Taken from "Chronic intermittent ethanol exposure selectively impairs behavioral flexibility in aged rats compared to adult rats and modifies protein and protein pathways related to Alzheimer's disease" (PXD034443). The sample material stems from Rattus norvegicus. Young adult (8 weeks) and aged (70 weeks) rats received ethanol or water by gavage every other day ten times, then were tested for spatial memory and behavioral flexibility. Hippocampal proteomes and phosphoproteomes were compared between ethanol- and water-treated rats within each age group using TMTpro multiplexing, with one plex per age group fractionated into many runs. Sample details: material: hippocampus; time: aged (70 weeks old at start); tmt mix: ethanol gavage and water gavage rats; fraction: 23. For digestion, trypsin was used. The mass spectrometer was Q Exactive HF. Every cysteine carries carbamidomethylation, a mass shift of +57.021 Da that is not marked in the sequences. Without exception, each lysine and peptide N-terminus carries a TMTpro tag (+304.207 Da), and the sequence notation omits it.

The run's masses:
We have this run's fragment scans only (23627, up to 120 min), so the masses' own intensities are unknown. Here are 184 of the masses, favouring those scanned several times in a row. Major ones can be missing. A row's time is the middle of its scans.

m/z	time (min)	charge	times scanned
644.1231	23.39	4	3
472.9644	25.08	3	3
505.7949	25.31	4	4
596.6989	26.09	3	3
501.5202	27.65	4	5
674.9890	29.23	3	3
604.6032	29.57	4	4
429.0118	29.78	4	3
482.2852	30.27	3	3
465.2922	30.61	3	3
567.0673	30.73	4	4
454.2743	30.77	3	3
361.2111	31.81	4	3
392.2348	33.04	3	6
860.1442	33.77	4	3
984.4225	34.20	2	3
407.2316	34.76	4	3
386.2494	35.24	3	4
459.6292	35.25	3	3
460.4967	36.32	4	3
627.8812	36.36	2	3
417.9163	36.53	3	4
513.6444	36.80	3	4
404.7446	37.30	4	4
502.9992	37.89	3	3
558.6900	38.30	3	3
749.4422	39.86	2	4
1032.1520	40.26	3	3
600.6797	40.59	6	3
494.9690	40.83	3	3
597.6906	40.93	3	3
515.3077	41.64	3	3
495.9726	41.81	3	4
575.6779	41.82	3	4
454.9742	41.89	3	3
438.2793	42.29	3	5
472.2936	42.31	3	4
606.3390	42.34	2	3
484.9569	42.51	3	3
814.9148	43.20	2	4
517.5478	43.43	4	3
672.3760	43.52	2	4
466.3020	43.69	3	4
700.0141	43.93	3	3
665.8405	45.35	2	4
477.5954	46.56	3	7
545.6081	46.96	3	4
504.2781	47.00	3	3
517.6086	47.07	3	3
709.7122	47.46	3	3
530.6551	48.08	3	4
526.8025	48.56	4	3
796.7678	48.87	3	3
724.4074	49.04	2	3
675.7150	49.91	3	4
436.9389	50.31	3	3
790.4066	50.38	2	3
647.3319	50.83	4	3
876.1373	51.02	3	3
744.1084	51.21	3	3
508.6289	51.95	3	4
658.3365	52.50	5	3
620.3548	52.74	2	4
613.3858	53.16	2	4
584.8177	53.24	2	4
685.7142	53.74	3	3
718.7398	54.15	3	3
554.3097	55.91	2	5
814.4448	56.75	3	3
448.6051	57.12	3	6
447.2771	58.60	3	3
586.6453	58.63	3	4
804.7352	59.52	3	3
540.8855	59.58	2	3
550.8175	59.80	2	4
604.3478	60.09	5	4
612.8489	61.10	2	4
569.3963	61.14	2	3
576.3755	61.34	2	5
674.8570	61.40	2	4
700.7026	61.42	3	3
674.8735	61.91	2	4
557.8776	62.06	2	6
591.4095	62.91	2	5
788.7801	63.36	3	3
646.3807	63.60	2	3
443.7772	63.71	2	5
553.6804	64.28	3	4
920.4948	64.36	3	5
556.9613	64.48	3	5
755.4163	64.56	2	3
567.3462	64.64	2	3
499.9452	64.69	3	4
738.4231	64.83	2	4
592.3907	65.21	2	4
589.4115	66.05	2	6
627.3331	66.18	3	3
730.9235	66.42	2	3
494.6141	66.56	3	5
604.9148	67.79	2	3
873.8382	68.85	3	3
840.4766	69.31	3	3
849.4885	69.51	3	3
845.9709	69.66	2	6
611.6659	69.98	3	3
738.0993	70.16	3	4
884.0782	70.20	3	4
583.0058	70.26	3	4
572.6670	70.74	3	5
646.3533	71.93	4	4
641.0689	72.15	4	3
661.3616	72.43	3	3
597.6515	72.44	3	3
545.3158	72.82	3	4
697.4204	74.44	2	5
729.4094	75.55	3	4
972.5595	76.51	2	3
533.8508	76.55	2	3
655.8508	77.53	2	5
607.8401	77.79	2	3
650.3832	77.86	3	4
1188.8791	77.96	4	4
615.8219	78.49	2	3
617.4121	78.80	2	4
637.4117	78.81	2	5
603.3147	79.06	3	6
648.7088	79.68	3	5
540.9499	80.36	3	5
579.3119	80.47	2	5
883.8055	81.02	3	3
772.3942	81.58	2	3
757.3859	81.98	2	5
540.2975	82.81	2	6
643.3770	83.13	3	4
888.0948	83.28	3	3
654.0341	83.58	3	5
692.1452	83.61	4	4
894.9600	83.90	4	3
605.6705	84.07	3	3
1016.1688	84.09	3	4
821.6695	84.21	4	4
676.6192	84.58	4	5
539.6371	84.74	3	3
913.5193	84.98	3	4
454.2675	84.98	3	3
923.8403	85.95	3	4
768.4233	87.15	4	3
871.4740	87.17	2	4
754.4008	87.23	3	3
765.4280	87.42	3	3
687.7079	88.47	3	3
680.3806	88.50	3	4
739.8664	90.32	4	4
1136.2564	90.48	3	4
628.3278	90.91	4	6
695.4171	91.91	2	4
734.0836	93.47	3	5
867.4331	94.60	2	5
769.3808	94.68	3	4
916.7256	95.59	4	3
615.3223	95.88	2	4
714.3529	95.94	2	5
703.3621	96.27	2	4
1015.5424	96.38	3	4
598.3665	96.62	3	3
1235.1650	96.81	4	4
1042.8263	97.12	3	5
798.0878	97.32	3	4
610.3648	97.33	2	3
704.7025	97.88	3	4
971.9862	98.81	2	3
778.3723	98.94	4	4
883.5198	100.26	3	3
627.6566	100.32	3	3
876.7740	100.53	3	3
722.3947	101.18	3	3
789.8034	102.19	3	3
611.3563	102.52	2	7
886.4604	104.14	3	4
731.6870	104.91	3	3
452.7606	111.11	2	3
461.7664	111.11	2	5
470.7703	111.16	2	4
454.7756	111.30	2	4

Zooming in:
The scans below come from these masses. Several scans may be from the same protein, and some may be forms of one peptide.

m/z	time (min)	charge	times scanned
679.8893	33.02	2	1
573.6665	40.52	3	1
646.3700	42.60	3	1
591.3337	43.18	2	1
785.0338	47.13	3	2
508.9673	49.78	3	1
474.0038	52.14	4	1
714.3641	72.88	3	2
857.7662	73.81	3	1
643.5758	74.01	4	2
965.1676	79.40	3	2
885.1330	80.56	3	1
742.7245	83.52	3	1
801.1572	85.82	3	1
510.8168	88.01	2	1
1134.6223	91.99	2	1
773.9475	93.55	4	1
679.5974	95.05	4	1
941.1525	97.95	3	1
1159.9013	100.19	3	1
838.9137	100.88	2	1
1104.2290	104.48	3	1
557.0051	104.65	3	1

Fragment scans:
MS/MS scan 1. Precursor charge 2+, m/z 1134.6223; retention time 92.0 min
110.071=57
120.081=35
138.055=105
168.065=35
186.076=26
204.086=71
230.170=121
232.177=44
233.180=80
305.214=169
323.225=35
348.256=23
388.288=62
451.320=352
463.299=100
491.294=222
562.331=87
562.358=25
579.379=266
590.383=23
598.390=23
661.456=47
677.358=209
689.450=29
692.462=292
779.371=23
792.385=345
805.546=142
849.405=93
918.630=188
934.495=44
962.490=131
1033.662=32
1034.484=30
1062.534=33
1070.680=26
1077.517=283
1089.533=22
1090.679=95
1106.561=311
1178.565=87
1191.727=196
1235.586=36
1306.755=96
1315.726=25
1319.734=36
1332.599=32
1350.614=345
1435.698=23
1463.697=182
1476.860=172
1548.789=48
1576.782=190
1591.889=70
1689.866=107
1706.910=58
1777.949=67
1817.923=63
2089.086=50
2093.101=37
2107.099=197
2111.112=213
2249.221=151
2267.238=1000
Top candidate: WADDGLDTGDLLLQK
Match confidence: high, 99%
Source protein: Cytosolic 10-formyltetrahydrofolate dehydrogenase (Aldh1l1, P28037)
Fragment annotation:
451.320  y1
1350.614  b10
792.385  b4
692.462  y3
1077.517  b7
579.379  y2
491.294  b1
677.358  b3
1191.727  y8
1576.782  b12
918.630  y5
1463.697  b11
1476.860  y11
305.214  whole tag
805.546  y4
962.490  b6
1689.866  b13
463.299  a1
1306.755  y9
1090.679  y7
849.405  b5
1178.565  b8
562.331  b2
1591.889  y12
1777.949  y14
1817.923  b14
1706.910  y13
1548.789  a12
934.495  a6
1235.586  b9
1033.662  y6
1332.599  b10-H2O
1435.698  a11

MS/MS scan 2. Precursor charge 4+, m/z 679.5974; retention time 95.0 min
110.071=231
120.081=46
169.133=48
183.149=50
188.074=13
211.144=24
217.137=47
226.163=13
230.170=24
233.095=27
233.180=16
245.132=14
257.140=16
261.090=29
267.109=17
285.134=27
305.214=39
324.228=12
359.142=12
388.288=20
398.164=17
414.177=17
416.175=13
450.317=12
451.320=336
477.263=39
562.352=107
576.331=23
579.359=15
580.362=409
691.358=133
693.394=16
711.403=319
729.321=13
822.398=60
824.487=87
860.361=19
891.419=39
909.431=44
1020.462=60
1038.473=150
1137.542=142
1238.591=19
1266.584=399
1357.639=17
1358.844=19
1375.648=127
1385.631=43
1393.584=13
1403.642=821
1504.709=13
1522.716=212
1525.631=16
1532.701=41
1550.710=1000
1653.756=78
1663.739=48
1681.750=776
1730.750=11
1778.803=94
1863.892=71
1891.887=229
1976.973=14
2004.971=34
Top candidate: GDVDMSEVEHFMPILMEK
Match confidence: high, 99%
Source protein: AP-1 complex subunit mu-1 (Ap1m1, Q32Q06)
Fragment annotation:
1550.710  b11
1403.642  b10
1681.750  b12
580.362  y2
1266.584  b9
451.320  y1
711.403  y3
110.071  imm. H
1891.887  b14
1522.716  a11
1038.473  b7
1137.542  b8
691.358  b4
1375.648  a10
562.352  y2-H2O
1778.803  b13
824.487  y4
1653.756  a12
1863.892  a14
1020.462  b7-H2O
822.398  b5
183.149  PI-CO internal
1663.739  b12-H2O
217.137  LM-CO internal
120.081  imm. F
909.431  b6
1385.631  b10-H2O
1532.701  b11-H2O
305.214  whole tag
891.419  b6-H2O
477.263  b2
2004.971  b15
261.090  ME internal
233.095  ME-CO internal
285.134  HF internal
211.144  PI internal
576.331  b3
1238.591  a9
267.109  EH internal
414.177  EHF internal
257.140  HF-CO internal
693.394  y3-H2O
1976.973  a15
245.132  LM internal
416.175  HFM internal
226.163  y1++
324.228  PIL internal

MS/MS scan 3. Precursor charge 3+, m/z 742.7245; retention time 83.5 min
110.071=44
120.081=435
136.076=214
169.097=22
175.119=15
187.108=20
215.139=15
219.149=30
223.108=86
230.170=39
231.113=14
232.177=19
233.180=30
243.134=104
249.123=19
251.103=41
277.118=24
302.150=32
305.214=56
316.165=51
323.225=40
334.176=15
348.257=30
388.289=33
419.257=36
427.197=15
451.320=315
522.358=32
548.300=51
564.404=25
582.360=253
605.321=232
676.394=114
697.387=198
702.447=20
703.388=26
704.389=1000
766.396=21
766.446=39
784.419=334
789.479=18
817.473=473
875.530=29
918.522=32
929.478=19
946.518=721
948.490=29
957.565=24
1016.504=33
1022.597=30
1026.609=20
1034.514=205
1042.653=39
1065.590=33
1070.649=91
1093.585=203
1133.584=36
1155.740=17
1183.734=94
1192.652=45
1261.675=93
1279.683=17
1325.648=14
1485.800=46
Top candidate: NEGVIEFVSYSDMK
Match confidence: high, 99%
Source protein: Serine and arginine rich splicing factor 4 (Srsf4, G3V798)
Fragment annotation:
704.389  b4
946.518  b6
817.473  b5
120.081  imm. F
784.419  y4
451.320  y1
582.360  y2
605.321  b3
136.076  imm. Y
1034.514  y6
1093.585  b7
697.387  y3
676.394  a4
243.134  IE internal
1261.675  b9-H2O
223.108  SY-CO internal
305.214  whole tag
316.165  FVS-H2O internal
548.300  b2
1192.652  b8
251.103  SY internal
1133.584  y7
419.257  b1
1016.504  y6-H2O
1065.590  a7
918.522  a6
277.118  EF internal
169.097  VS-H2O internal
187.108  VS internal
249.123  EF-CO internal
789.479  a5
1279.683  b9
215.139  IE-CO internal
334.176  FVS internal

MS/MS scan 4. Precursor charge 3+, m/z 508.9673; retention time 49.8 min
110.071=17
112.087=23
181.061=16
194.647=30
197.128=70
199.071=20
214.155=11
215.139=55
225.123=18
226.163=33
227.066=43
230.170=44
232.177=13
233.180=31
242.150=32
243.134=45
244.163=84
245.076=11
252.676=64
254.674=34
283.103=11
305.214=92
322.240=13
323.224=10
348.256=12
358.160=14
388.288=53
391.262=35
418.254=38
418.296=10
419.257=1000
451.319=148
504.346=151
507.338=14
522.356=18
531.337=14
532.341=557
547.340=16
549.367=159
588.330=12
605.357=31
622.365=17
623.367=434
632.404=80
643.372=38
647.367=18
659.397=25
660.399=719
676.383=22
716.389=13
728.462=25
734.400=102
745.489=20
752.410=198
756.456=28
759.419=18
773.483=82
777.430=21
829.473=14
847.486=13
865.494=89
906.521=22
Top candidate: NIQLEDGK
Match confidence: high, 99%
Source protein: Cytosolic 10-formyltetrahydrofolate dehydrogenase (Aldh1l1, P28037)
Fragment annotation:
419.257  b1
660.399  b3
532.341  b2
623.367  y3
752.410  y4
504.346  a2
451.319  y1
734.400  y4-H2O
305.214  whole tag
865.494  y5
773.483  b4
632.404  a3
215.139  LE-CO internal
243.134  LE internal
227.066  ED-H2O internal
643.372  b3-NH3
391.262  a1
254.674  y2++
226.163  y1++
242.150  IQ internal
605.357  y3-H2O
756.456  b4-NH3
745.489  a4
225.123  LE-H2O internal
358.160  LED internal
847.486  y5-H2O
214.155  IQ-CO internal
245.076  ED internal

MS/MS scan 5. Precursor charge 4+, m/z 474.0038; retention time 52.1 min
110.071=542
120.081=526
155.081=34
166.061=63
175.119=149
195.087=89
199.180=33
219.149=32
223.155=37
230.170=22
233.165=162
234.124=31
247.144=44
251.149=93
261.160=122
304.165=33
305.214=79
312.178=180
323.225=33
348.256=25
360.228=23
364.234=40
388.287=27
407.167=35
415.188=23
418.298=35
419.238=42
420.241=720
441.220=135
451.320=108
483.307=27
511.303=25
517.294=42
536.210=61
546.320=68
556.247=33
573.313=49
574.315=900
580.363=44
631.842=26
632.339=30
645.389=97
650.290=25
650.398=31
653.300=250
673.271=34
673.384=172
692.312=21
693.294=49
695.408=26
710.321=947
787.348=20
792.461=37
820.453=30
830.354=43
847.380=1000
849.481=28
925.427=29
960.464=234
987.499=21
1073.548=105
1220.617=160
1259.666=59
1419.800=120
Top candidate: DPGVFLIHGPDEHR
Match confidence: high, 99%
Source protein: alpha-1,2-Mannosidase (Man1a2, D3ZR49)
Fragment annotation:
847.380  y7
710.321  y6
574.315  b3
420.241  b1
110.071  imm. H
120.081  imm. F
653.300  y5
960.464  y8
312.178  y2
673.384  b4
233.165  FL-CO internal
1220.617  y10
175.119  y1
441.220  y3
261.160  FL internal
1073.548  y9
645.389  a4
251.149  IH internal
195.087  HG internal
305.214  whole tag
546.320  a3
693.294  y6-NH3
247.144  VF internal
830.354  y7-NH3
517.294  b2
364.234  LIH internal
792.461  a5
223.155  IH-CO internal
407.167  HGPD internal
155.081  PG internal
556.247  y4
304.165  GVF internal
219.149  VF-CO internal
820.453  b5
511.303  FLIH internal
415.188  y7-H2O++
360.228  VFL internal
692.312  y6-H2O

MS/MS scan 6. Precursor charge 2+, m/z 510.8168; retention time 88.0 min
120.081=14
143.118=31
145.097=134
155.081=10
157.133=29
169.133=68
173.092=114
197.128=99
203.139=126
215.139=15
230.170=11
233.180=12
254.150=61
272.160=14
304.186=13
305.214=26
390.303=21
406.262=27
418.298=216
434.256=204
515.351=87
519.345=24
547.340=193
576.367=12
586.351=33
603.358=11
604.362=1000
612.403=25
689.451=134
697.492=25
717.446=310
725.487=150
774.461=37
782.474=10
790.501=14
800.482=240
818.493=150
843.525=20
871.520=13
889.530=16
Top candidate: ELGITAL
Match confidence: high, 99%
Source protein: Small ribosomal subunit protein uS11 (Rps14, P13471)
Fragment annotation:
604.362  b3
717.446  b4
800.482  b5-H2O
434.256  b1
547.340  b2
818.493  b5
145.097  TA-CO internal
689.451  a4
203.139  y2
173.092  TA internal
197.128  IT-H2O internal
254.150  GIT-H2O internal
586.351  b3-H2O
406.262  a1
305.214  whole tag
519.345  a2
889.530  b6
215.139  IT internal
790.501  a5
272.160  GIT internal
871.520  b6-H2O
304.186  y3
576.367  a3
155.081  TA-H2O internal

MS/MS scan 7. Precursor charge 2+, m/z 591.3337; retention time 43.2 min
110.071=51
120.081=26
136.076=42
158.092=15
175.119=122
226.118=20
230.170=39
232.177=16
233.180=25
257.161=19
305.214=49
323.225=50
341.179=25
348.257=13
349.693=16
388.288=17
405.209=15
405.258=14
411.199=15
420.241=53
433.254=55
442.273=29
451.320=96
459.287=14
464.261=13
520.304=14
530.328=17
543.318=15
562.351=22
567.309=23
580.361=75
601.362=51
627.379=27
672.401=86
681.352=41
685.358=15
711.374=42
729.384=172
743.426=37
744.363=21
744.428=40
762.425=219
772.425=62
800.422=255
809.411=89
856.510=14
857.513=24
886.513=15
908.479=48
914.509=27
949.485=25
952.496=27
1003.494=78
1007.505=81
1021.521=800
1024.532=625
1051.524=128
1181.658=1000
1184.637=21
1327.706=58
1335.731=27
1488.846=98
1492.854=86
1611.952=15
Top candidate: DFNQVVR
Match confidence: fairly high, 90%
Source protein: Mitogen-activated protein kinase kinase kinase kinase 3 (Map4k3, Q924I2)
Fragment annotation:
1181.658  parent
762.425  y6
175.119  y1
809.411  b4
420.241  b1
305.214  whole tag
908.479  b5
681.352  b3
120.081  imm. F
567.309  b2
257.161  y2-NH3
158.092  y1-NH3

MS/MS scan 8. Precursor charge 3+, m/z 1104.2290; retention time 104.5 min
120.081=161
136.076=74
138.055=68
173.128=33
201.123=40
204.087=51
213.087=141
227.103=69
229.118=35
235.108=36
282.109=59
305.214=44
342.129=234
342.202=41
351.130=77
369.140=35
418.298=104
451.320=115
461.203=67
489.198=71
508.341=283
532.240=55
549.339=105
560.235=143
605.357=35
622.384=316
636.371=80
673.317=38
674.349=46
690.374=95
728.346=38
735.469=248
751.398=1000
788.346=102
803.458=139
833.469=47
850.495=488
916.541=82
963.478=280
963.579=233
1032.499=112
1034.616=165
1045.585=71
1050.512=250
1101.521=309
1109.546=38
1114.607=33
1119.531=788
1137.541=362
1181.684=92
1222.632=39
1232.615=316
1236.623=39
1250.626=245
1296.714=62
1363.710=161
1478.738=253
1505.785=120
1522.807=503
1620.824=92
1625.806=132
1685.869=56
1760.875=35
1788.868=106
Top candidate: LMSDPDSSIIDFYPEDFAIDLNGK
Match confidence: high, 99%
Source protein: 5'-3' exoribonuclease (Xrn2, A6K799)
Fragment annotation:
751.398  b4
1119.531  b8-H2O
1522.807  y11
850.495  y5
1137.541  b8
622.384  y3
1232.615  b9-H2O
508.341  y2
963.478  b6
1478.738  b11
1050.512  b7
735.469  y4
1250.626  b9
342.129  PED internal
963.579  y6
1034.616  y7
120.081  imm. F
1363.710  b10
560.235  PEDFA internal
213.087  DP internal
1625.806  b12
1505.785  y11-NH3
451.320  y1
1032.499  b7-H2O
1788.868  b13
549.339  b2
418.298  b1
1181.684  y8
636.371  b3
136.076  imm. Y
489.198  PEDF internal
227.103  PE internal
1296.714  y9
1685.869  y12
833.469  y5-NH3
305.214  whole tag
342.202  IID internal
201.123  SI internal
1222.632  a9
1109.546  a8
673.317  PEDFAI internal
229.118  ID internal
1760.875  a13
605.357  y3-NH3
173.128  SI-CO internal

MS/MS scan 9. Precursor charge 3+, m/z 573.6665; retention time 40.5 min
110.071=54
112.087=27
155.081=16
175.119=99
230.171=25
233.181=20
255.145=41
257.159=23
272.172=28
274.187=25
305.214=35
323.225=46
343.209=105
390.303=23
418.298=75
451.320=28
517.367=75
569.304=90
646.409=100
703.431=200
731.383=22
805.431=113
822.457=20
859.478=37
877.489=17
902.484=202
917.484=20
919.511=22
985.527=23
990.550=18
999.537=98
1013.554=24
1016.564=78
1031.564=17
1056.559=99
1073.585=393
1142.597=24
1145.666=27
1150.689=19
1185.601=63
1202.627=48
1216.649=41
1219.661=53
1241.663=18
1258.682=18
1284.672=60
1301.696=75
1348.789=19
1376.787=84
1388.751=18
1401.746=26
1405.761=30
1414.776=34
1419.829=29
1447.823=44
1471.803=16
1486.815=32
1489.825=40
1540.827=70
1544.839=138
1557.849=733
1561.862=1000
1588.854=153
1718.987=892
Top candidate: LVEGPPPRPEAPR
Match confidence: high, 99%
Source protein: Large ribosomal subunit protein uL22m (Mrpl22, P0C2C0)
Fragment annotation:
1718.987  parent
1073.585  y10
902.484  y8-NH3
703.431  b4
805.431  y7-NH3
343.209  y3
646.409  b3
175.119  y1
1056.559  y10-NH3
999.537  y9-NH3
569.304  y5
1376.787  b10
1016.564  y9
1301.696  y12
418.298  b1
517.367  b2
1185.601  y11-NH3
1284.672  y12-NH3
1202.627  y11
1447.823  b11
255.145  y2-NH3
305.214  whole tag
1419.829  a11
272.172  y2
112.087  imm. R-NH3
390.303  a1
919.511  y8
822.457  y7
1150.689  b8
1348.789  a10

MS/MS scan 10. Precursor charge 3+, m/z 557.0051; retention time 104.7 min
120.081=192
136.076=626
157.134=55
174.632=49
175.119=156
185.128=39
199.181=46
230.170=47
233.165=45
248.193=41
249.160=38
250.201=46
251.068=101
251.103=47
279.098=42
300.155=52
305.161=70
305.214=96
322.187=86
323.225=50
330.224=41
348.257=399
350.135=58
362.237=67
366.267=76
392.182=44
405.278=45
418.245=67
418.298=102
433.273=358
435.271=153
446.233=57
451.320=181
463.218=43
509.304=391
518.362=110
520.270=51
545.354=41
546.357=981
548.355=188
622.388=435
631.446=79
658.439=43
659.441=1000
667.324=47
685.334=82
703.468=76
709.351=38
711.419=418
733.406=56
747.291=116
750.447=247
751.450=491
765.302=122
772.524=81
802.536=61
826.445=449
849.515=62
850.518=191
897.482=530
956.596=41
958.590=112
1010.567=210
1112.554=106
Top candidate: GALLLADYILFR
Match confidence: high, 99%
Source protein: Methyltransferase 22, Kin17 lysine (Mettl22, D3Z9R2)
Fragment annotation:
659.441  b4
546.357  b3
136.076  imm. Y
897.482  y7
826.445  y6
711.419  y5
433.273  b2
1010.567  y8
120.081  imm. F
548.355  y4
175.119  y1
435.271  y3
958.590  b7
518.362  a3
305.214  whole tag
322.187  y2
772.524  b5
631.446  a4
305.161  y2-NH3
418.245  y3-NH3
362.237  b1
350.135  ADY internal
157.134  AL-CO internal
300.155  LAD internal
251.103  DY-CO internal
405.278  a2
392.182  DYI internal
463.218  LADY internal
279.098  DY internal
185.128  AL internal

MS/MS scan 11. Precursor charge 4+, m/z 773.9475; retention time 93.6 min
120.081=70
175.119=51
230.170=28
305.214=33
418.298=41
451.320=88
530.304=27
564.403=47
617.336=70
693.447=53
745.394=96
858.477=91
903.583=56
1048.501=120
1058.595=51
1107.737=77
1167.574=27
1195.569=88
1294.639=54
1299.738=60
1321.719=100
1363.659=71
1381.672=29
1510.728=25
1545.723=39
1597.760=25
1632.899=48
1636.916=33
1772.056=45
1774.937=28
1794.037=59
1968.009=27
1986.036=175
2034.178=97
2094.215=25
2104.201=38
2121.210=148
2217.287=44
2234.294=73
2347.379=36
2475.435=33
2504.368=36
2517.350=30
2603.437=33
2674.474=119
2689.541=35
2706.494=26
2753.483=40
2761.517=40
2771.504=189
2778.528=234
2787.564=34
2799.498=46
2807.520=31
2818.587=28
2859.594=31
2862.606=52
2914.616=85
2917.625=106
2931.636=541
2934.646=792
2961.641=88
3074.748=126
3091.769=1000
Top candidate: IAVSKPNGPLADLQSLLQSGAQVR with a sodium ion in place of a proton (+21.982 Da); the site is not settled
Match confidence: low, 40%
Runners-up: another sequence or form (low, 60%)
Source protein: 5'-3' exonuclease PLD3 (Pld3, Q5FVH2), if the peptide is right
Fragment annotation:
1986.036  y19
745.394  y7
858.477  y8
1107.737  b5
617.336  y6
1299.738  y12
1794.037  b12
175.119  y1
1058.595  y10
2217.287  b16-H2O
418.298  b1
2104.201  b15-H2O
305.214  whole tag
1774.937  y17
530.304  y5
1968.009  y19-H2O

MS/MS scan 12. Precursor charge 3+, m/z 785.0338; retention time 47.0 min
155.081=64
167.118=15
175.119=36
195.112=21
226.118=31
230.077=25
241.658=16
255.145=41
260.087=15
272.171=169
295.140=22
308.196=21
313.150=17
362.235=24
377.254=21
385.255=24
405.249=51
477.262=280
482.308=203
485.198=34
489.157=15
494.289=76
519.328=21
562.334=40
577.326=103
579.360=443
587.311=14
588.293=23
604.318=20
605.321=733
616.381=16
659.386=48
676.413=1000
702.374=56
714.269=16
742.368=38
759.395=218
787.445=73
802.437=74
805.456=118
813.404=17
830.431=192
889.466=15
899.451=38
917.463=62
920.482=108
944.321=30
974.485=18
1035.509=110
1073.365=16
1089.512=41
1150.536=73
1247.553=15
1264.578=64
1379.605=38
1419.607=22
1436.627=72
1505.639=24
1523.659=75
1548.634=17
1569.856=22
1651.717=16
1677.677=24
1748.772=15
Top candidate: GDQPGASGDNDDDEPPPLPR
Match confidence: high, 99%
Source protein: Membrane-associated progesterone receptor component 1 (Pgrmc1, P70580)
Fragment annotation:
676.413  y6
605.321  b3
579.360  y5
477.262  b2
759.395  b5
482.308  y4
830.431  b6
272.171  y2
805.456  y7
1035.509  y9
920.482  y8
577.326  a3
1523.659  y14
802.437  a6
1150.536  y10
787.445  y7-H2O
1436.627  y13
155.081  PG internal
1264.578  y11
917.463  b7
702.374  b4
405.249  PPPL internal
659.386  y6-NH3
255.145  y2-NH3
1089.512  b9
562.334  y5-NH3
899.451  b7-H2O
1379.605  y12
742.368  b5-NH3
175.119  y1
485.198  PGASGD internal
226.118  QP internal
230.077  DN internal
1677.677  b14
362.235  b1
1505.639  y14-H2O
385.255  y3
588.293  b3-NH3
1419.607  y13-NH3
195.112  PP internal
308.196  PPL internal
974.485  b8
1548.634  b13
313.150  PGAS internal
813.404  b6-NH3
241.658  y4++
1651.717  y16
1748.772  y17
1247.553  y11-NH3
260.087  SGD internal
167.118  PP-CO internal
889.466  a7
587.311  b3-H2O

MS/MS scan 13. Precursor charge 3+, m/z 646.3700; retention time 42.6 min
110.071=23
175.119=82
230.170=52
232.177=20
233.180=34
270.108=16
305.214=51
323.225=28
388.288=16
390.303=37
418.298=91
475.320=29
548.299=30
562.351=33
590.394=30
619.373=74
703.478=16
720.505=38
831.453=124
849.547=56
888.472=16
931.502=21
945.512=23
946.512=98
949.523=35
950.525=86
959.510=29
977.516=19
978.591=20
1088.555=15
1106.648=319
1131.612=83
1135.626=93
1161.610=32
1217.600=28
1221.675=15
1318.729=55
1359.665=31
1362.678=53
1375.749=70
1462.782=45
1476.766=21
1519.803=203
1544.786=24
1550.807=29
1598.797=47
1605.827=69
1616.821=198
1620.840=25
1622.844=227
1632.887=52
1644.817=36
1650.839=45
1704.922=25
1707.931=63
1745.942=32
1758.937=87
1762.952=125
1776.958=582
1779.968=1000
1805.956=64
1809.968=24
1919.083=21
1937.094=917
Top candidate: LGSGPDGAEEIKR
Match confidence: high, 99%
Source protein: Ribosomal protein S6 kinase alpha-1 (Rps6ka1, Q63531)
Fragment annotation:
1937.094  parent
1106.648  y7
1519.803  y12
831.453  b6
418.298  b1
175.119  y1
619.373  b4
1375.749  y10
849.547  y4
1318.729  y9
305.214  whole tag
1462.782  y11
720.505  y3
390.303  a1
562.351  b3
1745.942  b12-NH3
590.394  y2-NH3
475.320  b2
959.510  b8
1217.600  b10
978.591  y5
703.478  y3-NH3
270.108  GPD internal
888.472  b7
1088.555  b9
1221.675  y8

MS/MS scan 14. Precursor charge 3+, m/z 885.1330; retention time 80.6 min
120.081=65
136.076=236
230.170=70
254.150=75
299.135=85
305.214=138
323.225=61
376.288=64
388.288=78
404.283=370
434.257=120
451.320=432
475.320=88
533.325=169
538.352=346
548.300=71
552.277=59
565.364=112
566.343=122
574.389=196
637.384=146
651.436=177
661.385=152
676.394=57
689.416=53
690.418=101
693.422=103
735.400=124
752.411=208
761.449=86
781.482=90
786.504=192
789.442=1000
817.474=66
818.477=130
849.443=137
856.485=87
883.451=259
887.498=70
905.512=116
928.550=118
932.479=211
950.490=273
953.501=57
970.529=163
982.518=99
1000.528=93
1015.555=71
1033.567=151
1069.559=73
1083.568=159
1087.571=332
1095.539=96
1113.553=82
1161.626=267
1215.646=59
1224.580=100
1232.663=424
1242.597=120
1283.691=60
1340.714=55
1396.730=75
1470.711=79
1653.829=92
Top candidate: ENLQPNSPVGMVTVMDADK
Match confidence: high, 99%
Source protein: Protocadherin 7 (Pcdh7, A0A8I6AB03)
Fragment annotation:
789.442  b4
451.320  y1
1087.571  b7
883.451  y5
752.411  y4
1083.568  y7
661.385  b3
637.384  y3
305.214  whole tag
566.343  y2
434.257  b1
982.518  y6
761.449  a4
299.135  PNS internal
254.150  PVG internal
1069.559  b7-H2O
548.300  b2
1283.691  b9
552.277  PNSPVG internal
1340.714  b10
Probable co-eluting peptide: GIVDQSQQAYQEAFEISK/3 at m/z 883.81, with b2 475.320, y2 538.352, b3 574.389, y3 651.436, b4 689.416, b5 817.474

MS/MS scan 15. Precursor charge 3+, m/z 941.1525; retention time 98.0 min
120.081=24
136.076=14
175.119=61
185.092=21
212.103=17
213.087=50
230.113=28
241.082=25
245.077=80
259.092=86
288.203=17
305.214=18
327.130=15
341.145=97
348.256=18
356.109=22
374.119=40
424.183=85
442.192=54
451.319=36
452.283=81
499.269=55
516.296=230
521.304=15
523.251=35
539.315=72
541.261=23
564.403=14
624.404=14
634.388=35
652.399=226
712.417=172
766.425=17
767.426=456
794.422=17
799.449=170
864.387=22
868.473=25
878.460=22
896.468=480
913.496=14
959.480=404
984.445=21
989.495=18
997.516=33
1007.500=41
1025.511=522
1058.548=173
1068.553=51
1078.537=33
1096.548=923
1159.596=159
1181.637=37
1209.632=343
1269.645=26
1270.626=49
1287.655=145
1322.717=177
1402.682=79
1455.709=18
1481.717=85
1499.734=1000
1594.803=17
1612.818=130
Top candidate: FSLDEEAILPDQTVCSPVPMLR
Match confidence: high, 99%
Source protein: 5'-3' exoribonuclease (Xrn2, A6K799)
Fragment annotation:
1499.734  y13
1096.548  b7
1025.511  b6
896.468  b5
767.426  b4
959.480  y8
1209.632  b8
516.296  y4
652.399  b3
1322.717  b9
1058.548  y9
712.417  y6
799.449  y7
1159.596  y10
1287.655  y11
1612.818  y14
341.145  PDQ internal
259.092  EE internal
1481.717  y13-H2O
452.283  b1
245.077  DE internal
1402.682  y12
539.315  b2
175.119  y1
499.269  y4-NH3
442.192  PDQT internal
1068.553  a7
213.087  PD internal
1270.626  y11-NH3
1007.500  b6-H2O
374.119  DEE internal
1181.637  a8
634.388  b3-H2O
1078.537  b7-H2O
997.516  a6
230.113  QT internal
1269.645  y11-H2O
241.082  EE-H2O internal
868.473  a5
120.081  imm. F
541.261  PDQTV internal
878.460  b5-H2O
356.109  DEE-H2O internal
185.092  SP internal
305.214  whole tag
1594.803  y14-H2O
212.103  QT-H2O internal
288.203  y2
521.304  b2-H2O
624.404  a3

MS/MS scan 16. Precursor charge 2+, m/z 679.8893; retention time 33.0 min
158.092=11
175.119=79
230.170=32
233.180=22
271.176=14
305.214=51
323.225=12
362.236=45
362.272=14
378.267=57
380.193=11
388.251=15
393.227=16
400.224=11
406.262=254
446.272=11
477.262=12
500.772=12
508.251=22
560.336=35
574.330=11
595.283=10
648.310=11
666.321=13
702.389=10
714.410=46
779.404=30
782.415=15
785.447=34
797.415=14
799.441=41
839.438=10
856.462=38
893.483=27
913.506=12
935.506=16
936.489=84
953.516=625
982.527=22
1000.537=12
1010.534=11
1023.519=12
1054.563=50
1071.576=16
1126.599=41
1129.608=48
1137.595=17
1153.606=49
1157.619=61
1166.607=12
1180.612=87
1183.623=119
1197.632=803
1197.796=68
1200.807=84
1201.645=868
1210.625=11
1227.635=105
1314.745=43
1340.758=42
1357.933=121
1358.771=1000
Top candidate: TPGPGAQSALR
Match confidence: high, 99%
Source protein: Small ribosomal subunit protein uS11 (Rps14, P13471)
Fragment annotation:
1358.771  parent
953.516  y10
406.262  b1
936.489  y10-NH3
175.119  y1
378.267  a1
305.214  whole tag
714.410  b5
799.441  y8
856.462  y9
560.336  b3
785.447  b6
508.251  PGPGAQ internal
982.527  b8-H2O
935.506  y10-H2O
1071.576  b9
782.415  y8-NH3
271.176  y2-NH3
913.506  b7
1000.537  b8
477.262  y10++
574.330  y5
400.224  y8++
380.193  PGPGA internal
446.272  y4
158.092  y1-NH3
702.389  y7
839.438  y9-NH3

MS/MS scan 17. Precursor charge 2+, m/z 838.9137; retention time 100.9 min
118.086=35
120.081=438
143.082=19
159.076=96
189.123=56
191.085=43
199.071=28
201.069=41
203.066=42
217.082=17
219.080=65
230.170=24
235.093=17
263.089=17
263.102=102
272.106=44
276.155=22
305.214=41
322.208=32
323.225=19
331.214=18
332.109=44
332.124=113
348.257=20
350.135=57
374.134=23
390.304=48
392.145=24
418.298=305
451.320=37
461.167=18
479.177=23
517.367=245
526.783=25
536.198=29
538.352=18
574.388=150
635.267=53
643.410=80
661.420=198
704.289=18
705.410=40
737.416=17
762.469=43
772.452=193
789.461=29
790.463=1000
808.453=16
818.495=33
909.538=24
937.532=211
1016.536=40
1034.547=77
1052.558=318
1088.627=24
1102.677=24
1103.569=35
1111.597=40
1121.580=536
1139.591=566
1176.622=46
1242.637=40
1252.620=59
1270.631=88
Top candidate: IVGSEFDSMMSAV
Match confidence: high, 99%
Source protein: Signal transducer and activator of transcription (Q7TP57)
Fragment annotation:
790.463  b5
1139.591  b8
1121.580  b8-H2O
120.081  imm. F
1052.558  b7
418.298  b1
517.367  b2
937.532  b6
661.420  b4
772.452  b5-H2O
574.388  b3
332.124  FDS-H2O internal
263.102  FD internal
159.076  SA internal
1270.631  b9
643.410  b4-H2O
1034.547  b7-H2O
219.080  SM internal
1252.620  b9-H2O
350.135  FDS internal
189.123  y2
390.304  a1
762.469  a5
191.085  SM-CO internal
203.066  DS internal
305.214  whole tag
201.069  SM-H2O internal
1242.637  a9
1111.597  a8
118.086  y1
199.071  SE-H2O internal
909.538  a6
392.145  EFD internal
479.177  SEFD internal
374.134  EFD-H2O internal
276.155  y3
263.089  MM internal
235.093  MM-CO internal
217.082  SE internal

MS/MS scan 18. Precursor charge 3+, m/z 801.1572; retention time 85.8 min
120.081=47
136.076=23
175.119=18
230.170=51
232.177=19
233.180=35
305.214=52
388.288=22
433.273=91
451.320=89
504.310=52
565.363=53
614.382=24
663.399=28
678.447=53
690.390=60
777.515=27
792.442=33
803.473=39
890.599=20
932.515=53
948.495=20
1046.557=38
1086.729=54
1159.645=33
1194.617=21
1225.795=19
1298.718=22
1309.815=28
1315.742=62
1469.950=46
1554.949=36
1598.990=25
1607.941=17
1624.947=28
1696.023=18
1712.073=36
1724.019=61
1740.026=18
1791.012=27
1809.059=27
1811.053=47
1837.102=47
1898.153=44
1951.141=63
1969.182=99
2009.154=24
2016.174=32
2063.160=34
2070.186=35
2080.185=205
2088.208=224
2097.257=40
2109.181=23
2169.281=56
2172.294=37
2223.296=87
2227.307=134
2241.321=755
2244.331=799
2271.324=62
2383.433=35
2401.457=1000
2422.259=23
Top candidate: QAWLENIRPVLVINK
Match confidence: high, 99%
Source protein: Elongation factor-like GTPase 1 (Efl1, A6JCK4)
Fragment annotation:
2401.457  parent
1969.182  y14
433.273  b1
451.320  y1
1951.141  b14
1315.742  b8
1724.019  b12
690.390  b3
1086.729  y7
678.447  y3
565.363  y2
932.515  b5
504.310  b2
305.214  whole tag
1837.102  b13
1469.950  y10
1898.153  y13
803.473  b4
1046.557  b6
1712.073  y12
1159.645  b7
1624.947  b11
777.515  y4
1598.990  y11
1298.718  b8-NH3
890.599  y5
1225.795  y8-NH3
1696.023  a12

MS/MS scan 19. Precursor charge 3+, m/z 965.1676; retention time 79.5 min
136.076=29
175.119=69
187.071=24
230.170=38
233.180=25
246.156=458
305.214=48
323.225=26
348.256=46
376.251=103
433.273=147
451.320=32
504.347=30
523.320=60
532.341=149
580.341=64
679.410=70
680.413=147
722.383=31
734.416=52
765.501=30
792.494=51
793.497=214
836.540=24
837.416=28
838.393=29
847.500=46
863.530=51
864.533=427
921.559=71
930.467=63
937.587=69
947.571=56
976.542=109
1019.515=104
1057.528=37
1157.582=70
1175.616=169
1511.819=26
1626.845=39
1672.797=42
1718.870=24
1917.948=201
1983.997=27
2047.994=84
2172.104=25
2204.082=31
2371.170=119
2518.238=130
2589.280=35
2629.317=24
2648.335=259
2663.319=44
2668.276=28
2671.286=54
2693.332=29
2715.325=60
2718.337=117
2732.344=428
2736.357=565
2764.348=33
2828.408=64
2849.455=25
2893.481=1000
Top candidate: AFGPGLEPTGCIVDRPAEFTIDAR
Match confidence: fairly high, 90%
Source protein: Filamin-C (Flnc, D3ZHA0)
Fragment annotation:
2893.481  parent
246.156  y2
2648.335  b22
1917.948  y17
1175.616  y10
2518.238  y23
2371.170  y22
976.542  b7
1019.515  y9
376.251  b1
1157.582  y21++
175.119  y1
580.341  b3
523.320  b2
734.416  b5
305.214  whole tag
348.256  a1
847.500  b6
722.383  y6
2172.104  b18
1718.870  b14

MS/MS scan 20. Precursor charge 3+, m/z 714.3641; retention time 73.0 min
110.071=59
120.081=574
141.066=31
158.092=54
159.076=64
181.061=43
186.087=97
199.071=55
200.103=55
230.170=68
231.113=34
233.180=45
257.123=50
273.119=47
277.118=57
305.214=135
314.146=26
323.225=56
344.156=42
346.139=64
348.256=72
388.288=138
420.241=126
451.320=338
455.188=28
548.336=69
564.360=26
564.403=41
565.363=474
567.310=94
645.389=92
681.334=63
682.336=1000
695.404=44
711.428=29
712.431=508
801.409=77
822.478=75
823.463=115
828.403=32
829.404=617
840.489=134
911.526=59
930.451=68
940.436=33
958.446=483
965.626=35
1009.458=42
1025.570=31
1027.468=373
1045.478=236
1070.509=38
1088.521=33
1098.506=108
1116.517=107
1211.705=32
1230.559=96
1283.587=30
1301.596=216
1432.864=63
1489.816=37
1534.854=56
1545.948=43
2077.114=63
Top candidate: DFDFESANAQFNK
Match confidence: high, 99%
Source protein: LSM14A mRNA processing body assembly factor (Lsm14a, A0A0G2JUK2)
Fragment annotation:
682.336  b3
829.404  b4
120.081  imm. F
712.431  y3
958.446  b5
565.363  y2
1027.468  b6-H2O
451.320  y1
1045.478  b6
1301.596  b9
305.214  whole tag
840.489  y4
420.241  b1
823.463  y4-NH3
1098.506  b7-H2O
1116.517  b7
186.087  AN internal
1230.559  b8
567.310  b2
801.409  a4
822.478  y4-H2O
548.336  y2-NH3
930.451  a5
159.076  SA internal
911.526  y5
277.118  FE internal
200.103  AQ internal
158.092  AN-CO internal
257.123  ANA internal
273.119  SAN internal
695.404  y3-NH3
344.156  SANA internal
1088.521  a7
940.436  b5-H2O
141.066  SA-H2O internal
1025.570  y6
1283.587  b9-H2O
314.146  NAQ internal

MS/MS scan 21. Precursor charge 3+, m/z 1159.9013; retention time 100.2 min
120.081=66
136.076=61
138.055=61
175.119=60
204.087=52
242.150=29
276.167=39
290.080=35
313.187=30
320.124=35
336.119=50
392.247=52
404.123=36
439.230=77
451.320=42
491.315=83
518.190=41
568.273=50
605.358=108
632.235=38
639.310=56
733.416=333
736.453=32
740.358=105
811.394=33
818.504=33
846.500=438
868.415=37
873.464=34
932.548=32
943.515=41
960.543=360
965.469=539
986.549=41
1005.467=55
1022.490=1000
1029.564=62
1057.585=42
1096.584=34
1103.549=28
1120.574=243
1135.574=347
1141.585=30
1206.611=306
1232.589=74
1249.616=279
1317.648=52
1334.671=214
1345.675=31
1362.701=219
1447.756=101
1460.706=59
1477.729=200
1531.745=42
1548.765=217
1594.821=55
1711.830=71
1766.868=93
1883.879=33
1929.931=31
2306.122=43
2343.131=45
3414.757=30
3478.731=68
Top candidate: SVNQLNCEIDAYGDFLQALGPGATAEYTR
Match confidence: high, 99%
Source protein: Fpgt protein (Fpgt, B4F7E4)
Fragment annotation:
1022.490  y10
965.469  y9
846.500  b5
960.543  b6
1135.574  y11
733.416  b4
1206.611  y12
1249.616  b8
1120.574  b7
1362.701  b9
1548.765  b11
1334.671  y13
1477.729  b10
605.358  b3
740.358  y6
1447.756  y14
1766.868  y17
491.315  b2
439.230  y3
1232.589  b8-NH3
1711.830  b12
120.081  imm. F
136.076  imm. Y
175.119  y1
1460.706  b10-NH3
639.310  y5
1005.467  y10-NH3
1594.821  y15
392.247  b1
1317.648  y13-NH3
336.119  YGD internal
568.273  y4
2343.131  b18
1531.745  b11-NH3
943.515  b6-NH3
518.190  CEID internal
276.167  y2
868.415  y8
404.123  NCE internal
290.080  CE internal
320.124  GDF internal
818.504  a5
811.394  y7
1883.879  b14
932.548  a6
1345.675  b9-NH3
1929.931  y18
313.187  LQA internal
242.150  QL internal
1103.549  b7-NH3

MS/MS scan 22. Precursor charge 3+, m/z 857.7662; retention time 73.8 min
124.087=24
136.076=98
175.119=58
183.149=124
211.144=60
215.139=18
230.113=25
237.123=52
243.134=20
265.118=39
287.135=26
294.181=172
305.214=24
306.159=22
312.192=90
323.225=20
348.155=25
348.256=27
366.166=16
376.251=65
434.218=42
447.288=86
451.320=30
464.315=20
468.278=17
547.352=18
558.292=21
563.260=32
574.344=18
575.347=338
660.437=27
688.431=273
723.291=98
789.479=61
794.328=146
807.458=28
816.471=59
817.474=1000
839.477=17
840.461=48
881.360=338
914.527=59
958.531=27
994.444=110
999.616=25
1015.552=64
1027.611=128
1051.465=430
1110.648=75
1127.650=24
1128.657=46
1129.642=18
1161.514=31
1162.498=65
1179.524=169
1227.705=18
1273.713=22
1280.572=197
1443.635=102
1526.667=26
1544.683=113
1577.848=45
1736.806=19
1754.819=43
Top candidate: AAQLEPITYTQGLSACEQMR
Match confidence: high, 99%
Source protein: RCG21806 (Rhof, A6J167)
Fragment annotation:
817.474  b5
1051.465  y9
575.347  b3
881.360  y7
688.431  b4
1280.572  y11
294.181  PIT-H2O internal
1179.524  y10
794.328  y6
1027.611  b7
183.149  PI-CO internal
1544.683  y13
994.444  y8
1443.635  y12
723.291  y5
136.076  imm. Y
312.192  PIT internal
447.288  b2
1110.648  b8-H2O
1162.498  y10-NH3
376.251  b1
789.479  a5
211.144  PI internal
914.527  b6
175.119  y1
237.123  TY-CO internal
1128.657  b8
1577.848  b12
1754.819  y15
434.218  y3
265.118  TY internal
563.260  y4
1161.514  y10-H2O
660.437  a4
348.256  a1
287.135  TQG internal
1526.667  y13-H2O
999.616  a7
348.155  TYT-H2O internal
230.113  TQ internal
305.214  whole tag
1273.713  b9-H2O
306.159  y2
243.134  LE internal
1736.806  y15-H2O
215.139  IT internal
547.352  a3
366.166  TYT internal

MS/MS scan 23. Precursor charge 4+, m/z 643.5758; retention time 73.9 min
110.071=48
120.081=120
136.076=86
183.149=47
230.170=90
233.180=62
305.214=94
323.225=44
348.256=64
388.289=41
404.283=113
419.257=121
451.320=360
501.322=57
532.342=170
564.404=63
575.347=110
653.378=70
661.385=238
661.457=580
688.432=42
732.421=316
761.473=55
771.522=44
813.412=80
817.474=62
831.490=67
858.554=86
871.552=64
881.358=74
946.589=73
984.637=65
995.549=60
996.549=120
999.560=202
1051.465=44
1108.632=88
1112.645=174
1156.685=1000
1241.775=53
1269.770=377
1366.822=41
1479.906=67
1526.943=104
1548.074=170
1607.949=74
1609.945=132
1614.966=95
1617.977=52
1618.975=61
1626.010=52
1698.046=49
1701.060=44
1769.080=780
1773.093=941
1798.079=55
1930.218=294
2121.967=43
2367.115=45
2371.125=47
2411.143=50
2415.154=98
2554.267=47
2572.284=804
The same neutral mass as scan 22, in a different charge state and at about the same time. The peaks in common include that scan's b3, b4, b5, y7 and y9.
Top candidate: AAQLEPITYTQGLSACEQMR
Match confidence: fairly high, 90%
Source protein: RCG21806 (Rhof, A6J167)
Fragment annotation:
575.347  b3
305.214  whole tag
136.076  imm. Y
881.358  y7
348.256  a1
817.474  b5
1051.465  y9
688.432  b4

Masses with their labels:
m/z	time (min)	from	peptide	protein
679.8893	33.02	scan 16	TPGPGAQSALR	Rps14
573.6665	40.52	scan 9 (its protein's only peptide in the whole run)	LVEGPPPRPEAPR	Mrpl22 (rests on one peptide)
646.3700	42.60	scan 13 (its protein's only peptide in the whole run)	LGSGPDGAEEIKR	Rps6ka1 (rests on one peptide)
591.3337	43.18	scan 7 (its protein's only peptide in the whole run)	DFNQVVR	Map4k3 (rests on one peptide)
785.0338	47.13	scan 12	GDQPGASGDNDDDEPPPLPR	Pgrmc1
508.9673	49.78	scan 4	NIQLEDGK	Aldh1l1
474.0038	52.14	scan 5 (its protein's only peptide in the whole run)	DPGVFLIHGPDEHR	Man1a2 (rests on one peptide)
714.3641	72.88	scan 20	DFDFESANAQFNK	Lsm14a
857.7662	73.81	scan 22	AAQLEPITYTQGLSACEQMR	Rhof
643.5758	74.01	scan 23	AAQLEPITYTQGLSACEQMR	Rhof
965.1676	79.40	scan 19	AFGPGLEPTGCIVDRPAEFTIDAR	Flnc
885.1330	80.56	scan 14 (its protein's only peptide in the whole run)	ENLQPNSPVGMVTVMDADK	Pcdh7 (rests on one peptide)
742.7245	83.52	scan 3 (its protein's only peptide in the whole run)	NEGVIEFVSYSDMK	Srsf4 (rests on one peptide)
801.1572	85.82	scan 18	QAWLENIRPVLVINK	Efl1
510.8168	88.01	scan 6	ELGITAL	Rps14
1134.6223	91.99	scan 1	WADDGLDTGDLLLQK	Aldh1l1
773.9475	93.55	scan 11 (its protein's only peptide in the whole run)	IAVSKPNGPLADLQSLLQSGAQVR and a sodium ion in place of a proton (+21.982 Da), position not fixed by the fragments (only a guess)	Pld3, if the peptide is right (rests on one peptide)
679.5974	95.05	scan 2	GDVDMSEVEHFMPILMEK	Ap1m1
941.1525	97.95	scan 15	FSLDEEAILPDQTVCSPVPMLR	Xrn2
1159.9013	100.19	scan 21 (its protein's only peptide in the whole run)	SVNQLNCEIDAYGDFLQALGPGATAEYTR	Fpgt (rests on one peptide)
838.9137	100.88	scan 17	IVGSEFDSMMSAV	Signal transducer and activator of transcription (Q7TP57)
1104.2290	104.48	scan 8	LMSDPDSSIIDFYPEDFAIDLNGK	Xrn2
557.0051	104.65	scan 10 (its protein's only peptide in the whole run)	GALLLADYILFR	Mettl22 (rests on one peptide)

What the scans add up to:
- Scans 1 and 4: 2 peptides of Cytosolic 10-formyltetrahydrofolate dehydrogenase (Aldh1l1, P28037). These scans cover residues 136-150 and 291-298 of its 902 residues.
- Scans 6 and 16: 2 peptides of Small ribosomal subunit protein uS11 (Rps14, P13471). These scans cover residues 87-93 and 107-117 of its 151 residues.
- Scans 8 and 15: 2 peptides of 5'-3' exoribonuclease (Xrn2, A6K799). These scans cover residues 617-640 and 722-743 of its 951 residues.